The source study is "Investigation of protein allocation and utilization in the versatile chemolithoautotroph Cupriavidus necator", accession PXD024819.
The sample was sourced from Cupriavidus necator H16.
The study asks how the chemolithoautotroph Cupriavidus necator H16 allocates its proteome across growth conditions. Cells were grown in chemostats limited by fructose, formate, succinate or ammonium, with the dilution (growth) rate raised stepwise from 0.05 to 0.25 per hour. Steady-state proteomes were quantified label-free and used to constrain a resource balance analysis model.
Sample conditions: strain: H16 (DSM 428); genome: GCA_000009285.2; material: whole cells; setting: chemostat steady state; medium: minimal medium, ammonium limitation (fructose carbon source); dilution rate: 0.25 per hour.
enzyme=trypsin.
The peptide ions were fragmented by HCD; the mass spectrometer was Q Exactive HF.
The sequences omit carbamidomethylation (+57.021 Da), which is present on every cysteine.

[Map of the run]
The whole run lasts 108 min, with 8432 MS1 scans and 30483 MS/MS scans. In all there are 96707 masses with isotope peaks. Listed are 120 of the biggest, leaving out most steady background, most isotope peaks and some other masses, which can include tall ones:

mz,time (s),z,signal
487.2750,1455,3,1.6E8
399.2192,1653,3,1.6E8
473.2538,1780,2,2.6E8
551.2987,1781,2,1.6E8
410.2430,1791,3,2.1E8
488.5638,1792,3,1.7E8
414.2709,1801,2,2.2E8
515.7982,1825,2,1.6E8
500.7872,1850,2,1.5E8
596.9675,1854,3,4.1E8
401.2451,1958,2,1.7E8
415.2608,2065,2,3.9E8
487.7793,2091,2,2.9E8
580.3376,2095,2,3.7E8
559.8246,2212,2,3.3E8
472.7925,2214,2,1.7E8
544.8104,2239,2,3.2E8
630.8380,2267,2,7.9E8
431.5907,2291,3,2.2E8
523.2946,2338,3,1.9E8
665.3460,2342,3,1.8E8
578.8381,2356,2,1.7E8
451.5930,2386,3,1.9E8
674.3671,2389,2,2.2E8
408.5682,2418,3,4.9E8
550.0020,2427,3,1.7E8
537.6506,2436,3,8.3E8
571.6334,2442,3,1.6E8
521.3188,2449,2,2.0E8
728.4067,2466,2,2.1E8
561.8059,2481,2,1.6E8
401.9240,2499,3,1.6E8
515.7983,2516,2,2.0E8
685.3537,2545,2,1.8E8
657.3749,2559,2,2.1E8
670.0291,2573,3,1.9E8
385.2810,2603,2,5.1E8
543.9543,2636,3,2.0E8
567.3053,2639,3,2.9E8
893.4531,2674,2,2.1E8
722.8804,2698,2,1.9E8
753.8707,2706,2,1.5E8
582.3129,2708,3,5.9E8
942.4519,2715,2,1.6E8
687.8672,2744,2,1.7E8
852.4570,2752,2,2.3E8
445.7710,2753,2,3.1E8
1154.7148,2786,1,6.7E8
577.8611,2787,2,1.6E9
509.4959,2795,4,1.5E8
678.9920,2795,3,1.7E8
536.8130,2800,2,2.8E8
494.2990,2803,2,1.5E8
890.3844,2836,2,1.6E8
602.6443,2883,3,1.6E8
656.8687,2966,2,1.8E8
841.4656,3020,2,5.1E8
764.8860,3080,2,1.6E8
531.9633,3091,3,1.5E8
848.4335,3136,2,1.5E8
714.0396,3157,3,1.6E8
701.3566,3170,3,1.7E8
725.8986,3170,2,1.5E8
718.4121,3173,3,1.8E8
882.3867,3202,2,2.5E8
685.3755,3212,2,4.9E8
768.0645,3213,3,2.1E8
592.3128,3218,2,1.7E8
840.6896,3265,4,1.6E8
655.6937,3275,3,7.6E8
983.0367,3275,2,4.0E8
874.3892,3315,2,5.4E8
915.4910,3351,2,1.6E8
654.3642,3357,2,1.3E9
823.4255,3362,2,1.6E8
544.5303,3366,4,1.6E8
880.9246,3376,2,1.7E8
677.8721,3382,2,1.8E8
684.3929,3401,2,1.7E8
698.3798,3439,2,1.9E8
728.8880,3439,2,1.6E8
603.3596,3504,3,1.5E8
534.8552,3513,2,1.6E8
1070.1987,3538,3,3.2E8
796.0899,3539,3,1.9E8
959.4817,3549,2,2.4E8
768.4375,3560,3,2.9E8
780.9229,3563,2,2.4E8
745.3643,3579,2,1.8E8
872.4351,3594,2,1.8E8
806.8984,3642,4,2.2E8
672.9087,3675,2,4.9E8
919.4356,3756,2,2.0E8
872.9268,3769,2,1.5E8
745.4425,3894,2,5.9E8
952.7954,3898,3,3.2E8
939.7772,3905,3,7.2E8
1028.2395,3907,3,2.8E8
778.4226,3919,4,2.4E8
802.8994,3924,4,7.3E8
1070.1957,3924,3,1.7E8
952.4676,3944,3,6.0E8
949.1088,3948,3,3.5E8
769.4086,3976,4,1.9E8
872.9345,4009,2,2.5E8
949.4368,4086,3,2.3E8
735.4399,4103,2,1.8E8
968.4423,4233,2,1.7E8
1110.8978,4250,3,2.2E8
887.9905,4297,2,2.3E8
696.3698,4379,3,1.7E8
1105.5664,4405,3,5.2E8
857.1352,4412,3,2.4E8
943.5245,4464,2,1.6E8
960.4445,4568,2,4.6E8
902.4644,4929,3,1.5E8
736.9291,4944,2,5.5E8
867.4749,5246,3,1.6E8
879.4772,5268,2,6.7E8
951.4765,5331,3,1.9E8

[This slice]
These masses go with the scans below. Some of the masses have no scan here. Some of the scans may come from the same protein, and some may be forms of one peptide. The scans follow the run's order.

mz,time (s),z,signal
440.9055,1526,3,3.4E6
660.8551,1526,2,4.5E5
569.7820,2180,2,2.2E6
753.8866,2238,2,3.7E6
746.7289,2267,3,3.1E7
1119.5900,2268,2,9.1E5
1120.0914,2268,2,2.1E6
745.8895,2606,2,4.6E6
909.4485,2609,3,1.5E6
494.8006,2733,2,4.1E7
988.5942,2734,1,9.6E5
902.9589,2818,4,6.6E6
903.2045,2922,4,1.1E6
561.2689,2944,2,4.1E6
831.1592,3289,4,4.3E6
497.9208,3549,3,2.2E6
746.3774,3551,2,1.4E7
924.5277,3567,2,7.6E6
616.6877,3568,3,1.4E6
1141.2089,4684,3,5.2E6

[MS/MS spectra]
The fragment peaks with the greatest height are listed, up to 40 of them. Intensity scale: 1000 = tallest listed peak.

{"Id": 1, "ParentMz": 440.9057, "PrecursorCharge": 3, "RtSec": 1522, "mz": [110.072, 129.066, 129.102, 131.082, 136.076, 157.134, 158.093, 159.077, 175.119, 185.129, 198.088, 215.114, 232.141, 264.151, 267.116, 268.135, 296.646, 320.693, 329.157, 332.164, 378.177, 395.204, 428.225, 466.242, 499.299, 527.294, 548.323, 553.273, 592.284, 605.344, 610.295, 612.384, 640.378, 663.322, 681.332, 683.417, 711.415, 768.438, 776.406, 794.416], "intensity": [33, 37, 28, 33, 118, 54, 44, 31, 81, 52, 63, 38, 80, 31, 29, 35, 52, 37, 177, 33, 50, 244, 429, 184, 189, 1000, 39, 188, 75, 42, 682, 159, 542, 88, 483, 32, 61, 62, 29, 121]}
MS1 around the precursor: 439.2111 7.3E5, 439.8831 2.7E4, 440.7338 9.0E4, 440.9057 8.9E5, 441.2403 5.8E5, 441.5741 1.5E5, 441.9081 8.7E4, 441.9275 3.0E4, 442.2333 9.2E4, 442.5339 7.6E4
Call: RGDVVLAGSAYGR [very strong, 99%]
From: Translation initiation factor IF-2 (infB, Q0K9B9)
Assigned peaks: 175.119 (y_1); 232.141 (y_2); 395.204 (y_3); 466.242 (y_4); 553.273 (y_5); 610.295 (y_6); 681.332 (y_7); 794.416 (y_8); 329.157 (b_3); 428.225 (b_4); 527.294 (b_5); 264.151 (b_5^2+); 640.378 (b_6); 320.693 (b_6^2+); 711.415 (b_7); 768.438 (b_8); 158.093 (y_1-NH3); 215.114 (y_2-NH3); 378.177 (y_3-NH3); 268.135 (y_5-H2O^2+); 592.284 (y_6-H2O); 296.646 (y_6-H2O^2+); 663.322 (y_7-H2O); 332.164 (y_7-H2O^2+); 776.406 (y_8-H2O); 499.299 (a_5); 612.384 (a_6); 683.417 (a_7); 129.066 (AG internal); 131.082 (SA-CO internal); 157.134 (LA-CO internal); 159.077 (SA internal); 185.129 (LA internal); 136.076 (immonium Y)

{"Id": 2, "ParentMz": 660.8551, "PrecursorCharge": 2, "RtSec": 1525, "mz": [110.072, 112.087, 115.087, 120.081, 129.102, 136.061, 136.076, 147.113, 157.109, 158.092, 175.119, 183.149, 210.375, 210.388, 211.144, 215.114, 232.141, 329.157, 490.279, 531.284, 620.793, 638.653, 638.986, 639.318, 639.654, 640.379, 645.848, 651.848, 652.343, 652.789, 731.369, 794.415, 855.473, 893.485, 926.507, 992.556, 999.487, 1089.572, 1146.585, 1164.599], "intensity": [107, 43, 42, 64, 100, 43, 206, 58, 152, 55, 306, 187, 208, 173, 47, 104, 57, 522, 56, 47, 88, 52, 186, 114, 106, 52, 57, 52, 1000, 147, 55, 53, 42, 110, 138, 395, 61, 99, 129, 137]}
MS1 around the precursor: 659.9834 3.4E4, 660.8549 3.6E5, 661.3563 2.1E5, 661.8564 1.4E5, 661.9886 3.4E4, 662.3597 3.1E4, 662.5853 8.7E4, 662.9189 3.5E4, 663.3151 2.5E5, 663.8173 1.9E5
Same neutral mass as scan 1, in a different charge state and at about the same time. Shared peaks include scan 1's b_3, b_6, y_1, y_2 and y_8.
Call: RGDVVLAGSAYGR [very strong, 99%]
From: Translation initiation factor IF-2 (infB, Q0K9B9)
Assigned peaks: 175.119 (y_1); 232.141 (y_2); 794.415 (y_8); 893.485 (y_9); 992.556 (y_10); 1164.599 (y_12); 329.157 (b_3); 640.379 (b_6); 855.473 (b_9); 926.507 (b_10); 1089.572 (b_11); 1146.585 (b_12); 157.109 (y_1-H2O); 158.092 (y_1-NH3); 215.114 (y_2-NH3); 651.848 (precursor-H2O^2+); 652.343 (precursor-NH3^2+); 112.087 (immonium R-NH3); 136.076 (immonium Y)

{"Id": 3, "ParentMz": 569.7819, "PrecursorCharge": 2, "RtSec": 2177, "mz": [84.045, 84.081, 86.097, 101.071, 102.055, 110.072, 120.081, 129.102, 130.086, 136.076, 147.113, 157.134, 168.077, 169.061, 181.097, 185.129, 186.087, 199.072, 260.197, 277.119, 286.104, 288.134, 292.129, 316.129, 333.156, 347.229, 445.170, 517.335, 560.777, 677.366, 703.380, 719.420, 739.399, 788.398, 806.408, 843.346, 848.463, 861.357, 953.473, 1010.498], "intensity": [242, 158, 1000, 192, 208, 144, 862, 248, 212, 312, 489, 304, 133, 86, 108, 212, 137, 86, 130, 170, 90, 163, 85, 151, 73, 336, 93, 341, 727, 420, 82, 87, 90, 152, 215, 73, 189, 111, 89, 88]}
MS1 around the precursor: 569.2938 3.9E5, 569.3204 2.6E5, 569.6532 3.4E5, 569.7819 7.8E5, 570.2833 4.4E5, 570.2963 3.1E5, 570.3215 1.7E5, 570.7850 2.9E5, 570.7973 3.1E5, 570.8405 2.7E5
Call: QGFECGLSIK [very strong, 99%]
From: Translation initiation factor IF-2 (infB, Q0K9B9)
Assigned peaks: 147.113 (y_1); 260.197 (y_2); 347.229 (y_3); 517.335 (y_5); 677.366 (y_6); 806.408 (y_7); 953.473 (y_8); 1010.498 (y_9); 186.087 (b_2); 333.156 (b_3); 129.102 (y_1-H2O); 130.086 (y_1-NH3); 788.398 (y_7-H2O); 168.077 (b_2-H2O); 169.061 (b_2-NH3); 316.129 (b_3-NH3); 445.170 (b_4-NH3); 861.357 (b_8-H2O); 101.071 (a_1); 560.777 (precursor-H2O^2+); 277.119 (FE internal); 84.045 (immonium E-H2O); 84.081 (immonium K-NH3); 86.097 (immonium L/I); 102.055 (immonium E); 120.081 (immonium F)

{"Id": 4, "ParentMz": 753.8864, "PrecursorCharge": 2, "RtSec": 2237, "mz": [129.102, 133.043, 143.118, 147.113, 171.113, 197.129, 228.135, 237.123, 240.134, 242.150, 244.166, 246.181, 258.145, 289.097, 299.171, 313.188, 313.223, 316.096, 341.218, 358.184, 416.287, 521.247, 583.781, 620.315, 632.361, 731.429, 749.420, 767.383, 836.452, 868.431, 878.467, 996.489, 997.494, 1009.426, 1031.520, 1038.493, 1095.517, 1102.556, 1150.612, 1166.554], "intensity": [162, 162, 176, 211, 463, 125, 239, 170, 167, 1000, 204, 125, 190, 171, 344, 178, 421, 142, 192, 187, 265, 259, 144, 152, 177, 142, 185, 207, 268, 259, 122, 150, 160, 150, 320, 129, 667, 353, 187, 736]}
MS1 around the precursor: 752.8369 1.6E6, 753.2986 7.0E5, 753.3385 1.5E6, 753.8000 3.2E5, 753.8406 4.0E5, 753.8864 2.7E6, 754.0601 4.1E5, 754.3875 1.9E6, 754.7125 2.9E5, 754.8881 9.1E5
Call: IGAVAGCM(ox)VTDGLVK [very strong, 99%]
From: Translation initiation factor IF-2 (infB, Q0K9B9)
Assigned peaks: 147.113 (y_1); 246.181 (y_2); 416.287 (y_4); 632.361 (y_6); 731.429 (y_7); 878.467 (y_8); 1038.493 (y_9); 1095.517 (y_10); 1166.554 (y_11); 583.781 (y_11^2+); 171.113 (b_2); 242.150 (b_3); 341.218 (b_4); 129.102 (y_1-H2O); 1031.520 (y_10-CH4SO); 1102.556 (y_11-CH4SO); 143.118 (a_2); 313.223 (a_4); 228.135 (GAV internal); 289.097 (AGC internal); 299.171 (GAVA internal); 133.043 (immonium C(cam))
Probable second peptide in the scan: GVTVNTVSPGYLATK, 2+, precursor 753.91. Ions: 258.145 (b_3); 749.420 (y_7); 836.452 (y_8); 1150.612 (y_11)

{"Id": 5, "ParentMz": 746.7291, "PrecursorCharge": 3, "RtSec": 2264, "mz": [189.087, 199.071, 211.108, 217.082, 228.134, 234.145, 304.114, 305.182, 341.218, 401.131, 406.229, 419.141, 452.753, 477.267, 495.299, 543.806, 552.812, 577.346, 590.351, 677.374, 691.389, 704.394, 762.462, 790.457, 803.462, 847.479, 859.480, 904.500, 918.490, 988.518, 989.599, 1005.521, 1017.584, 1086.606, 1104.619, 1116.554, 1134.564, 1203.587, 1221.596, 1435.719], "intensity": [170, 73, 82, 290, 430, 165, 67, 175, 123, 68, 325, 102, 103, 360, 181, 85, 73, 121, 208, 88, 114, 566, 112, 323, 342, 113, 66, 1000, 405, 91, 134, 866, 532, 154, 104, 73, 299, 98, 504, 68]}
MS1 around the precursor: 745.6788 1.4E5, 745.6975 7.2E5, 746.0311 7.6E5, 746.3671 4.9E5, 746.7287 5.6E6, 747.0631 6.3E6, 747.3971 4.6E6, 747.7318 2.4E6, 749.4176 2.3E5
Call: VQIVHGGVGGISESDVNLATASK [very strong, 99%]
From: Translation initiation factor IF-2 (infB, Q0K9B9)
Assigned peaks: 234.145 (y_2); 305.182 (y_3); 406.229 (y_4); 477.267 (y_5); 590.351 (y_6); 704.394 (y_7); 803.462 (y_8); 918.490 (y_9); 1005.521 (y_10); 1134.564 (y_11); 1221.596 (y_12); 228.134 (b_2); 341.218 (b_3); 577.346 (b_5); 691.389 (b_7); 790.457 (b_8); 847.479 (b_9); 904.500 (b_10); 452.753 (b_10^2+); 1017.584 (b_11); 1104.619 (b_12); 552.812 (b_12^2+); 1435.719 (b_15); 1116.554 (y_11-H2O); 1203.587 (y_12-H2O); 211.108 (b_2-NH3); 1086.606 (b_12-H2O); 543.806 (b_12-H2O^2+); 762.462 (a_8); 189.087 (SE-CO internal); 199.071 (SE-H2O internal); 217.082 (SE internal); 304.114 (SES internal); 419.141 (SESD internal)

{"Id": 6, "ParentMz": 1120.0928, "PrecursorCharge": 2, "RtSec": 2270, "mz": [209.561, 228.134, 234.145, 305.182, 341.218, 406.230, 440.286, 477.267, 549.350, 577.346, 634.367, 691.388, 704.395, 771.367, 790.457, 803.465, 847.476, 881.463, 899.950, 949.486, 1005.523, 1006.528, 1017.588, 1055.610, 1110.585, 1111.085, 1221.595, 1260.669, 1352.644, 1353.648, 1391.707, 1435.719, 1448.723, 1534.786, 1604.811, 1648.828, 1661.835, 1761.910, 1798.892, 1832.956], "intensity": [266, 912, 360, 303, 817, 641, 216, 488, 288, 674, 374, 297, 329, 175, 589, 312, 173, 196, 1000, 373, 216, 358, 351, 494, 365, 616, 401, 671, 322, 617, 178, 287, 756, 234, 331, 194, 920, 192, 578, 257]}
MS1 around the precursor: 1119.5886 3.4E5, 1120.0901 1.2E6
Call: VQIVHGGVGGISESDVNLATASK via the M+1 peak [very strong, 99%]
From: Translation initiation factor IF-2 (infB, Q0K9B9)
Assigned peaks: 234.145 (y_2); 305.182 (y_3); 406.230 (y_4); 477.267 (y_5); 704.395 (y_7); 803.465 (y_8); 1005.523 (y_10); 1221.595 (y_12); 1391.707 (y_14); 1448.723 (y_15); 1604.811 (y_17); 1661.835 (y_18); 1798.892 (y_19); 899.950 (y_19^2+); 949.486 (y_20^2+); 228.134 (b_2); 341.218 (b_3); 440.286 (b_4); 577.346 (b_5); 634.367 (b_6); 691.388 (b_7); 790.457 (b_8); 847.476 (b_9); 1017.588 (b_11); 1435.719 (b_15); 1534.786 (b_16); 1648.828 (b_17); 1761.910 (b_18); 881.463 (b_18^2+); 1832.956 (b_19); 549.350 (a_5); 1110.585 (precursor-H2O^2+); 1111.085 (precursor-NH3^2+); 1006.528 (y_10 13C)

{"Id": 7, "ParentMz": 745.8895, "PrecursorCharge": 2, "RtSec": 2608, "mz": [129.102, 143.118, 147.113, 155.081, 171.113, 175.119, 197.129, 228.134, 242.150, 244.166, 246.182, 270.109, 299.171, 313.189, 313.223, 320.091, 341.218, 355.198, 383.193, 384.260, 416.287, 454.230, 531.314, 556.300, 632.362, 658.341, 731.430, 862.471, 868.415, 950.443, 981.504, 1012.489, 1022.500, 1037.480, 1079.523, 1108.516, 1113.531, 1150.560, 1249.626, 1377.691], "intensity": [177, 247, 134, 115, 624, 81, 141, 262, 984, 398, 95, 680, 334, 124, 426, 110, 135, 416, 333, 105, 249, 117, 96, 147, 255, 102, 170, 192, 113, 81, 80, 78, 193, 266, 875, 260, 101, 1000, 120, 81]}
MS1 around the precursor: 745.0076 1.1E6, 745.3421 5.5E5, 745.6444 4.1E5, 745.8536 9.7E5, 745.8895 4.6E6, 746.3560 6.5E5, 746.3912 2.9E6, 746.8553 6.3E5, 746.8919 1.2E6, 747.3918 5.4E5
Relative to scan 4, this peptide measures about 15.99 Da lighter. Recurring here: scan 4's b_2, b_3, b_4, y_1, y_2, y_4, y_6 and y_7. Moved by the same mass: that scan's y_8 to 862.471, y_9 to 1022.500, y_10 to 1079.523, y_11 to 1150.560.
Call: IGAVAGCMVTDGLVK [very strong, 99%]
From: Translation initiation factor IF-2 (infB, Q0K9B9)
Assigned peaks: 147.113 (y_1); 246.182 (y_2); 416.287 (y_4); 531.314 (y_5); 632.362 (y_6); 731.430 (y_7); 862.471 (y_8); 1022.500 (y_9); 1079.523 (y_10); 1150.560 (y_11); 1249.626 (y_12); 1377.691 (y_14); 171.113 (b_2); 242.150 (b_3); 341.218 (b_4); 129.102 (y_1-H2O); 143.118 (a_2); 313.223 (a_4); 228.134 (GAV internal); 299.171 (GAVA internal)

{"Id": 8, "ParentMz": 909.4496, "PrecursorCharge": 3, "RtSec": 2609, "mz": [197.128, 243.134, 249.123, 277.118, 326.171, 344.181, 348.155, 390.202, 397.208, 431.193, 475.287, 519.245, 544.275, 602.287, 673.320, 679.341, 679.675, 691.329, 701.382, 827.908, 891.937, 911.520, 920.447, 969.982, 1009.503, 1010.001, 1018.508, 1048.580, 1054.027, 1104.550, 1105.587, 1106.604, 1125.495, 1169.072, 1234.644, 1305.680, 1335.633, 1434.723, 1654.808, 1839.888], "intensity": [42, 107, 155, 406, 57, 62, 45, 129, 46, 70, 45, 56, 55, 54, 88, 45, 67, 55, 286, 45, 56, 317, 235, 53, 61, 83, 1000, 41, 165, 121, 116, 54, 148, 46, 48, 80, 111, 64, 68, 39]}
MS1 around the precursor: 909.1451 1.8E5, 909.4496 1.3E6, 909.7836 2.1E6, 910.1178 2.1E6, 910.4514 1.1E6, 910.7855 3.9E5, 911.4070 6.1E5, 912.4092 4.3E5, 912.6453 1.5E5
Call: FELETAPVGGAGYEAEGHPLPENTLK [very strong, 99%]
From: 3-isopropylmalate dehydrogenase (leuB3, Q0K8H0)
Assigned peaks: 475.287 (y_4); 701.382 (y_6); 911.520 (y_8); 1048.580 (y_9); 1234.644 (y_11); 1305.680 (y_12); 1434.723 (y_13); 1654.808 (y_15); 827.908 (y_15^2+); 891.937 (y_17^2+); 1839.888 (y_18); 920.447 (y_18^2+); 969.982 (y_19^2+); 1018.508 (y_20^2+); 1054.027 (y_21^2+); 1104.550 (y_22^2+); 1169.072 (y_23^2+); 277.118 (b_2); 390.202 (b_3); 519.245 (b_4); 691.329 (b_6); 1009.503 (y_20-H2O^2+); 1010.001 (y_20-NH3^2+); 602.287 (b_5-H2O); 673.320 (b_6-H2O); 249.123 (a_2); 197.128 (PV internal); 243.134 (EL internal); 326.171 (LET-H2O internal); 344.181 (LET internal)

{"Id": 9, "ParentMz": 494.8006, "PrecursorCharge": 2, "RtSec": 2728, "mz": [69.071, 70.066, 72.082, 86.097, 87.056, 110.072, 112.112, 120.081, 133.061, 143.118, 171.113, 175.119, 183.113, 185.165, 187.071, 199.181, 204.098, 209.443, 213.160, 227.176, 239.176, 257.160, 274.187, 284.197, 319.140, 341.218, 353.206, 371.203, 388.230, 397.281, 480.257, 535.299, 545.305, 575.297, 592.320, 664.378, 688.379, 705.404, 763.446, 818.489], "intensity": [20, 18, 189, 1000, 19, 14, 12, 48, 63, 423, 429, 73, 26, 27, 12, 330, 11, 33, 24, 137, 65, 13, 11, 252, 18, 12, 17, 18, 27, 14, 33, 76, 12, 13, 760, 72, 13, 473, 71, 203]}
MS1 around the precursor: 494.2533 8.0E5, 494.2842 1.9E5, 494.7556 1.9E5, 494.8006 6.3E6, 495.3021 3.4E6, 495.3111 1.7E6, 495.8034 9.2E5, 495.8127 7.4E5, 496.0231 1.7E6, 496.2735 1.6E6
Call: AVIIGFNVR [very strong, 99%]
From: Translation initiation factor IF-2 (infB, Q0K9B9)
Assigned peaks: 175.119 (y_1); 274.187 (y_2); 388.230 (y_3); 535.299 (y_4); 592.320 (y_5); 705.404 (y_6); 353.206 (y_6^2+); 818.489 (y_7); 171.113 (b_2); 284.197 (b_3); 397.281 (b_4); 257.160 (y_2-NH3); 371.203 (y_3-NH3); 575.297 (y_5-NH3); 688.379 (y_6-NH3); 143.118 (a_2); 185.165 (VI-CO internal); 199.181 (II-CO internal); 213.160 (VI internal); 227.176 (II internal); 319.140 (GFN internal); 72.082 (immonium V); 86.097 (immonium L/I); 87.056 (immonium N); 120.081 (immonium F)

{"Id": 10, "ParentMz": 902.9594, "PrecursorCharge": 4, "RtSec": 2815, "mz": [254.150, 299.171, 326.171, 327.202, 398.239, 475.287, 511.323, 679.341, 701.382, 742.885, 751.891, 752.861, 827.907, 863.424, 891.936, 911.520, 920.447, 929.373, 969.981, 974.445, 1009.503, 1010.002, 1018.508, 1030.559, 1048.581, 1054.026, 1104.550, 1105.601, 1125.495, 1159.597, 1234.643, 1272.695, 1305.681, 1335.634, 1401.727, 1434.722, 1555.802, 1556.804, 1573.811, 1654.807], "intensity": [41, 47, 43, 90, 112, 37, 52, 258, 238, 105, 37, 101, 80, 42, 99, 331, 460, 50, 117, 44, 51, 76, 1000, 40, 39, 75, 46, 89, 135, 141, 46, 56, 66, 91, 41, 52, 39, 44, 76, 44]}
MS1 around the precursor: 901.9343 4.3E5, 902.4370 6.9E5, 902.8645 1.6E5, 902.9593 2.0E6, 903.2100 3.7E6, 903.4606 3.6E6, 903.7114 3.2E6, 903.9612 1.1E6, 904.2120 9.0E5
Relative to scan 8, this peptide measures about 882.48 Da heavier. Shared peaks include that scan's y_15, y_15^2+, y_17^2+, y_18^2+, y_19^2+, y_20^2+, y_21^2+ and y_22^2+. Shifted by that mass: that scan's b_2 to 1159.597 (b_10 here), b_4 to 1401.727 (b_12 here), b_6 to 1573.811 (b_14 here).
Call: VLNALDEKFELETAPVGGAGYEAEGHPLPENTLK [very strong, 99%]
From: 3-isopropylmalate dehydrogenase (leuB3, Q0K8H0)
Assigned peaks: 475.287 (y_4); 701.382 (y_6); 911.520 (y_8); 1048.581 (y_9); 1105.601 (y_10); 1234.643 (y_11); 1305.681 (y_12); 1434.722 (y_13); 1654.807 (y_15); 827.907 (y_15^2+); 863.424 (y_16^2+); 891.936 (y_17^2+); 920.447 (y_18^2+); 969.981 (y_19^2+); 1018.508 (y_20^2+); 679.341 (y_20^3+); 1054.026 (y_21^2+); 1104.550 (y_22^2+); 327.202 (b_3); 398.239 (b_4); 511.323 (b_5); 1030.559 (b_9); 1159.597 (b_10); 1401.727 (b_12); 751.891 (b_13^2+); 1573.811 (b_14); 1009.503 (y_20-H2O^2+); 1010.002 (y_20-NH3^2+); 742.885 (b_13-H2O^2+); 1555.802 (b_14-H2O); 254.150 (PVG internal); 299.171 (LNA internal); 1556.804 (b_14-H2O 13C)

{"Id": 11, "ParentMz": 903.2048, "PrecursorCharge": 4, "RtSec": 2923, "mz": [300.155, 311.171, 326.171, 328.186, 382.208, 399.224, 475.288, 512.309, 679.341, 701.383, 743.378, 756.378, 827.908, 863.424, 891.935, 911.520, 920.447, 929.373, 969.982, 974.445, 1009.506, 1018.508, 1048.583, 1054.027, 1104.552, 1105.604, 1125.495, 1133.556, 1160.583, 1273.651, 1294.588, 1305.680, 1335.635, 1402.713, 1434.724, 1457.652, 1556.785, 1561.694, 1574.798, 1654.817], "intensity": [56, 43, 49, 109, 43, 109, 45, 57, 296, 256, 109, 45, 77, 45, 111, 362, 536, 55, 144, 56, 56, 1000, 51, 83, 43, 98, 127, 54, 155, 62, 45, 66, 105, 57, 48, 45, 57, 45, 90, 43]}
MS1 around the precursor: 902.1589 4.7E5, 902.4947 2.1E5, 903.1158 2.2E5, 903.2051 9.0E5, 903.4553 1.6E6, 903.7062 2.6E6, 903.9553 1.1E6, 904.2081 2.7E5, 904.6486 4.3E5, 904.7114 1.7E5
Against scan 10, the neutral mass is about 0.98 Da heavier. The peaks in common include scan 10's y_16^2+, y_17^2+, y_18^2+, y_19^2+, y_20^2+, y_20^3+, y_21^2+ and y_22^2+. Moved by the same mass: that scan's b_3 to 328.186, b_4 to 399.224, b_5 to 512.309, b_10 to 1160.583, b_12 to 1402.713.
Call: VLN(deam)ALDEKFELETAPVGGAGYEAEGHPLPENTLK [strong, 95%]
From: 3-isopropylmalate dehydrogenase (leuB3, Q0K8H0)
Assigned peaks: 475.288 (y_4); 701.383 (y_6); 911.520 (y_8); 1048.583 (y_9); 1105.604 (y_10); 1305.680 (y_12); 1434.724 (y_13); 1654.817 (y_15); 827.908 (y_15^2+); 863.424 (y_16^2+); 891.935 (y_17^2+); 920.447 (y_18^2+); 969.982 (y_19^2+); 1018.508 (y_20^2+); 679.341 (y_20^3+); 1054.027 (y_21^2+); 1104.552 (y_22^2+); 328.186 (b_3); 399.224 (b_4); 512.309 (b_5); 756.378 (b_7); 1160.583 (b_10); 1402.713 (b_12); 1574.798 (b_14); 1009.506 (y_20-H2O^2+); 743.378 (b_13-H2O^2+); 1556.785 (b_14-H2O); 300.155 (LN(deam)A internal); 311.171 (PVGG internal); 382.208 (PVGGA internal)

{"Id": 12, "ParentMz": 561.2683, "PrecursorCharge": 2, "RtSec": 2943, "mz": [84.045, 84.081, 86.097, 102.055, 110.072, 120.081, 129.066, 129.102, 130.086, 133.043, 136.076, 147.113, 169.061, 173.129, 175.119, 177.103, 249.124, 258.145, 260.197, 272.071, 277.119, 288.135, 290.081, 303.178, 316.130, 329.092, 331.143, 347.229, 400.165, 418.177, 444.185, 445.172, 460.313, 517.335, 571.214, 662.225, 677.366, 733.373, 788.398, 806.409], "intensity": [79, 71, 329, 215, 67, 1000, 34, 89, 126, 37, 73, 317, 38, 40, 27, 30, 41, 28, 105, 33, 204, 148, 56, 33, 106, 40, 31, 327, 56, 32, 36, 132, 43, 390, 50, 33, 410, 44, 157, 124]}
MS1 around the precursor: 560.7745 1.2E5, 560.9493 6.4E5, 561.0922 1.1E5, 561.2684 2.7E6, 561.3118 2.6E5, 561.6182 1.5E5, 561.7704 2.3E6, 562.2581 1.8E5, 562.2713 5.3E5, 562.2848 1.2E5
Relative to scan 3, the neutral mass is about 17.03 Da lighter. The peaks in common include that scan's y_1, y_2, y_3, y_5, y_6 and y_7. Shifted by that mass: that scan's b_2 to 169.061, b_3 to 316.130.
Call: (pyro)-QGFECGLSIK [very strong, 99%]
From: Translation initiation factor IF-2 (infB, Q0K9B9)
Assigned peaks: 147.113 (y_1); 260.197 (y_2); 347.229 (y_3); 460.313 (y_4); 517.335 (y_5); 677.366 (y_6); 806.409 (y_7); 169.061 (b_2); 316.130 (b_3); 445.172 (b_4); 662.225 (b_6); 129.102 (y_1-H2O); 130.086 (y_1-NH3); 788.398 (y_7-H2O); 84.045 (a_1); 288.135 (a_3); 249.124 (FE-CO internal); 258.145 (GLS internal); 272.071 (EC-H2O internal); 277.119 (FE internal); 290.081 (EC internal); 331.143 (CGL internal); 418.177 (CGLS internal); 84.081 (immonium K-NH3); 86.097 (immonium L/I); 102.055 (immonium E); 120.081 (immonium F); 133.043 (immonium C(cam))

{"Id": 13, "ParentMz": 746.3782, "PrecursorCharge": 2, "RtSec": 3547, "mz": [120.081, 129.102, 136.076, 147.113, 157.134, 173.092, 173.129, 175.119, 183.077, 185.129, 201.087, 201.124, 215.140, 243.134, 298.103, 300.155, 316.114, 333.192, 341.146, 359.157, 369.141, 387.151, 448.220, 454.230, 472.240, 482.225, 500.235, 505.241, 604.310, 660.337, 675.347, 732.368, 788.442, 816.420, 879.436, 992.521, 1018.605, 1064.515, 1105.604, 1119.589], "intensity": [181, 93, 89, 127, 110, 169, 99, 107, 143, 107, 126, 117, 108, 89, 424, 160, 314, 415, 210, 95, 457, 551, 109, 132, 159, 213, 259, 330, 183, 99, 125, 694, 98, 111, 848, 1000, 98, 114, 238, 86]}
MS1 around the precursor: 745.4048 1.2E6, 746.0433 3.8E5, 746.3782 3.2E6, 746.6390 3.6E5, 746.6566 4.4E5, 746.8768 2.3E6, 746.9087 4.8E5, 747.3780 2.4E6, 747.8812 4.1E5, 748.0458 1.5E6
Call: EADAILFGAVGDWK [very strong, 99%]
From: 3-isopropylmalate dehydrogenase (leuB3, Q0K8H0)
Assigned peaks: 147.113 (y_1); 333.192 (y_2); 448.220 (y_3); 505.241 (y_4); 604.310 (y_5); 675.347 (y_6); 732.368 (y_7); 879.436 (y_8); 992.521 (y_9); 1105.604 (y_10); 201.087 (b_2); 316.114 (b_3); 387.151 (b_4); 500.235 (b_5); 129.102 (y_1-H2O); 183.077 (b_2-H2O); 298.103 (b_3-H2O); 369.141 (b_4-H2O); 482.225 (b_5-H2O); 173.092 (a_2); 359.157 (a_4); 472.240 (a_5); 157.134 (AI-CO internal); 185.129 (AI internal); 300.155 (DAI internal); 120.081 (immonium F)

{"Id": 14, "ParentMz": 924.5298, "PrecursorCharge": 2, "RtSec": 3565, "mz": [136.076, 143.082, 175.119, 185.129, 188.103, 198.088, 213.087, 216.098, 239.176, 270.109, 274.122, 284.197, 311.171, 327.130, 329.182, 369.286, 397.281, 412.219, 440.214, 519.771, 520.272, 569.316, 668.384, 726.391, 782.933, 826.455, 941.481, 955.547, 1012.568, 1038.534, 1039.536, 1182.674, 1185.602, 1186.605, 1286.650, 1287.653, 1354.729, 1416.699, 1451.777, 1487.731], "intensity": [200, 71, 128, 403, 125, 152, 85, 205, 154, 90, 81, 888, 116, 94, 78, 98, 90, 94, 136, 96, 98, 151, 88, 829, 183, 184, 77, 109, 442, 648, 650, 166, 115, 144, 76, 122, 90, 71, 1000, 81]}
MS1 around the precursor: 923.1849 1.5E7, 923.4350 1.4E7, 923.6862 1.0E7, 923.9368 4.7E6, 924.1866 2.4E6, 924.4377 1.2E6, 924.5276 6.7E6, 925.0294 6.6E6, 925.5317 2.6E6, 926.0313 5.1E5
Call: IAVLPGDGIGPEIVAEAVK [strong, 90%]
From: 3-isopropylmalate dehydrogenase (leuB3, Q0K8H0)
Assigned peaks: 955.547 (y_9); 1012.568 (y_10); 1182.674 (y_12); 1354.729 (y_14); 1451.777 (y_15); 726.391 (y_15^2+); 782.933 (y_16^2+); 185.129 (b_2); 284.197 (b_3); 397.281 (b_4); 369.286 (a_4); 270.109 (PGD internal); 327.130 (PGDG internal); 440.214 (PGDGI internal)

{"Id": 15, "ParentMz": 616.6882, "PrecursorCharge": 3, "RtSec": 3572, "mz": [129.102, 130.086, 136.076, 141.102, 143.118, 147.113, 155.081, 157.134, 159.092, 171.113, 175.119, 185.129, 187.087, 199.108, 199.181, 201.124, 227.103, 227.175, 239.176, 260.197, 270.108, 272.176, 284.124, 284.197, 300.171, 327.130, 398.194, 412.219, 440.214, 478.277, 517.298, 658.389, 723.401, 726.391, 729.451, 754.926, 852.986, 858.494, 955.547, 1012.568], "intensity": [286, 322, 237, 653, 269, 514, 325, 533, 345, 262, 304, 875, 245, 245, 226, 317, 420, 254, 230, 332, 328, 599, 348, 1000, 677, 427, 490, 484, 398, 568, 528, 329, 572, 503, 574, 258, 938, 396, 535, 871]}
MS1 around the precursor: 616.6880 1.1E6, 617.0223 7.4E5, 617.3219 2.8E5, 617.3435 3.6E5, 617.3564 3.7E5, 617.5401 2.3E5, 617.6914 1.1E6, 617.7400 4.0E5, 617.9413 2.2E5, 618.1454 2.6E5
The same neutral mass as scan 14, at another charge and at about the same time. Recurring here: scan 14's b_2, b_3, y_9, y_10 and y_15^2+.
Call: IAVLPGDGIGPEIVAEAVK [very strong, 99%]
From: 3-isopropylmalate dehydrogenase (leuB3, Q0K8H0)
Assigned peaks: 147.113 (y_1); 517.298 (y_5); 729.451 (y_7); 858.494 (y_8); 955.547 (y_9); 478.277 (y_9^2+); 1012.568 (y_10); 726.391 (y_15^2+); 185.129 (b_2); 284.197 (b_3); 723.401 (b_8); 129.102 (y_1-H2O); 130.086 (y_1-NH3); 300.171 (y_6-NH3^2+); 157.134 (a_2); 143.118 (AV-CO internal); 155.081 (PG internal); 171.113 (AV internal); 199.108 (PE-CO internal); 227.103 (PE internal); 270.108 (PGD internal); 284.124 (GPE internal); 327.130 (PGDG internal); 440.214 (PGDGI internal)

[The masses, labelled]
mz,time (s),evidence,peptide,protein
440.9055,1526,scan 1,RGDVVLAGSAYGR,infB
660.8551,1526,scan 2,RGDVVLAGSAYGR,infB
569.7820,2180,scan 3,QGFECGLSIK,infB
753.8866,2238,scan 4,IGAVAGCM(ox)VTDGLVK,infB
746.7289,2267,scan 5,VQIVHGGVGGISESDVNLATASK,infB
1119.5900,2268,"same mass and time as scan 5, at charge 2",VQIVHGGVGGISESDVNLATASK,infB
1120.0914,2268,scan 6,VQIVHGGVGGISESDVNLATASK via the M+1 peak,infB
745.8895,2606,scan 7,IGAVAGCMVTDGLVK,infB
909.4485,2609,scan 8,FELETAPVGGAGYEAEGHPLPENTLK,leuB3
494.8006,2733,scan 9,AVIIGFNVR,infB
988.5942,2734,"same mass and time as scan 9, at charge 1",AVIIGFNVR,infB
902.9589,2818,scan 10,VLNALDEKFELETAPVGGAGYEAEGHPLPENTLK,leuB3
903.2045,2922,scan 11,VLN(deam)ALDEKFELETAPVGGAGYEAEGHPLPENTLK,leuB3
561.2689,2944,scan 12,(pyro)-QGFECGLSIK,infB
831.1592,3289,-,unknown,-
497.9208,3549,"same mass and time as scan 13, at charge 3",EADAILFGAVGDWK,leuB3
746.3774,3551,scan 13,EADAILFGAVGDWK,leuB3
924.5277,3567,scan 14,IAVLPGDGIGPEIVAEAVK,leuB3
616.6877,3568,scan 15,IAVLPGDGIGPEIVAEAVK,leuB3
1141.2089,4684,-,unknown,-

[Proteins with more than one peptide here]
- Scans 1, 2, 3, 4, 5, 6, 7, 9 and 12: 5 peptides of Translation initiation factor IF-2 (infB, Q0K9B9). These scans cover residues 666-678, 791-822, 882-896 and 930-939 of its 962 residues.
- Scans 8, 10, 11, 13, 14 and 15: 4 peptides of 3-isopropylmalate dehydrogenase (leuB3, Q0K8H0). These scans cover residues 3-55 and 59-72 of its 355 residues.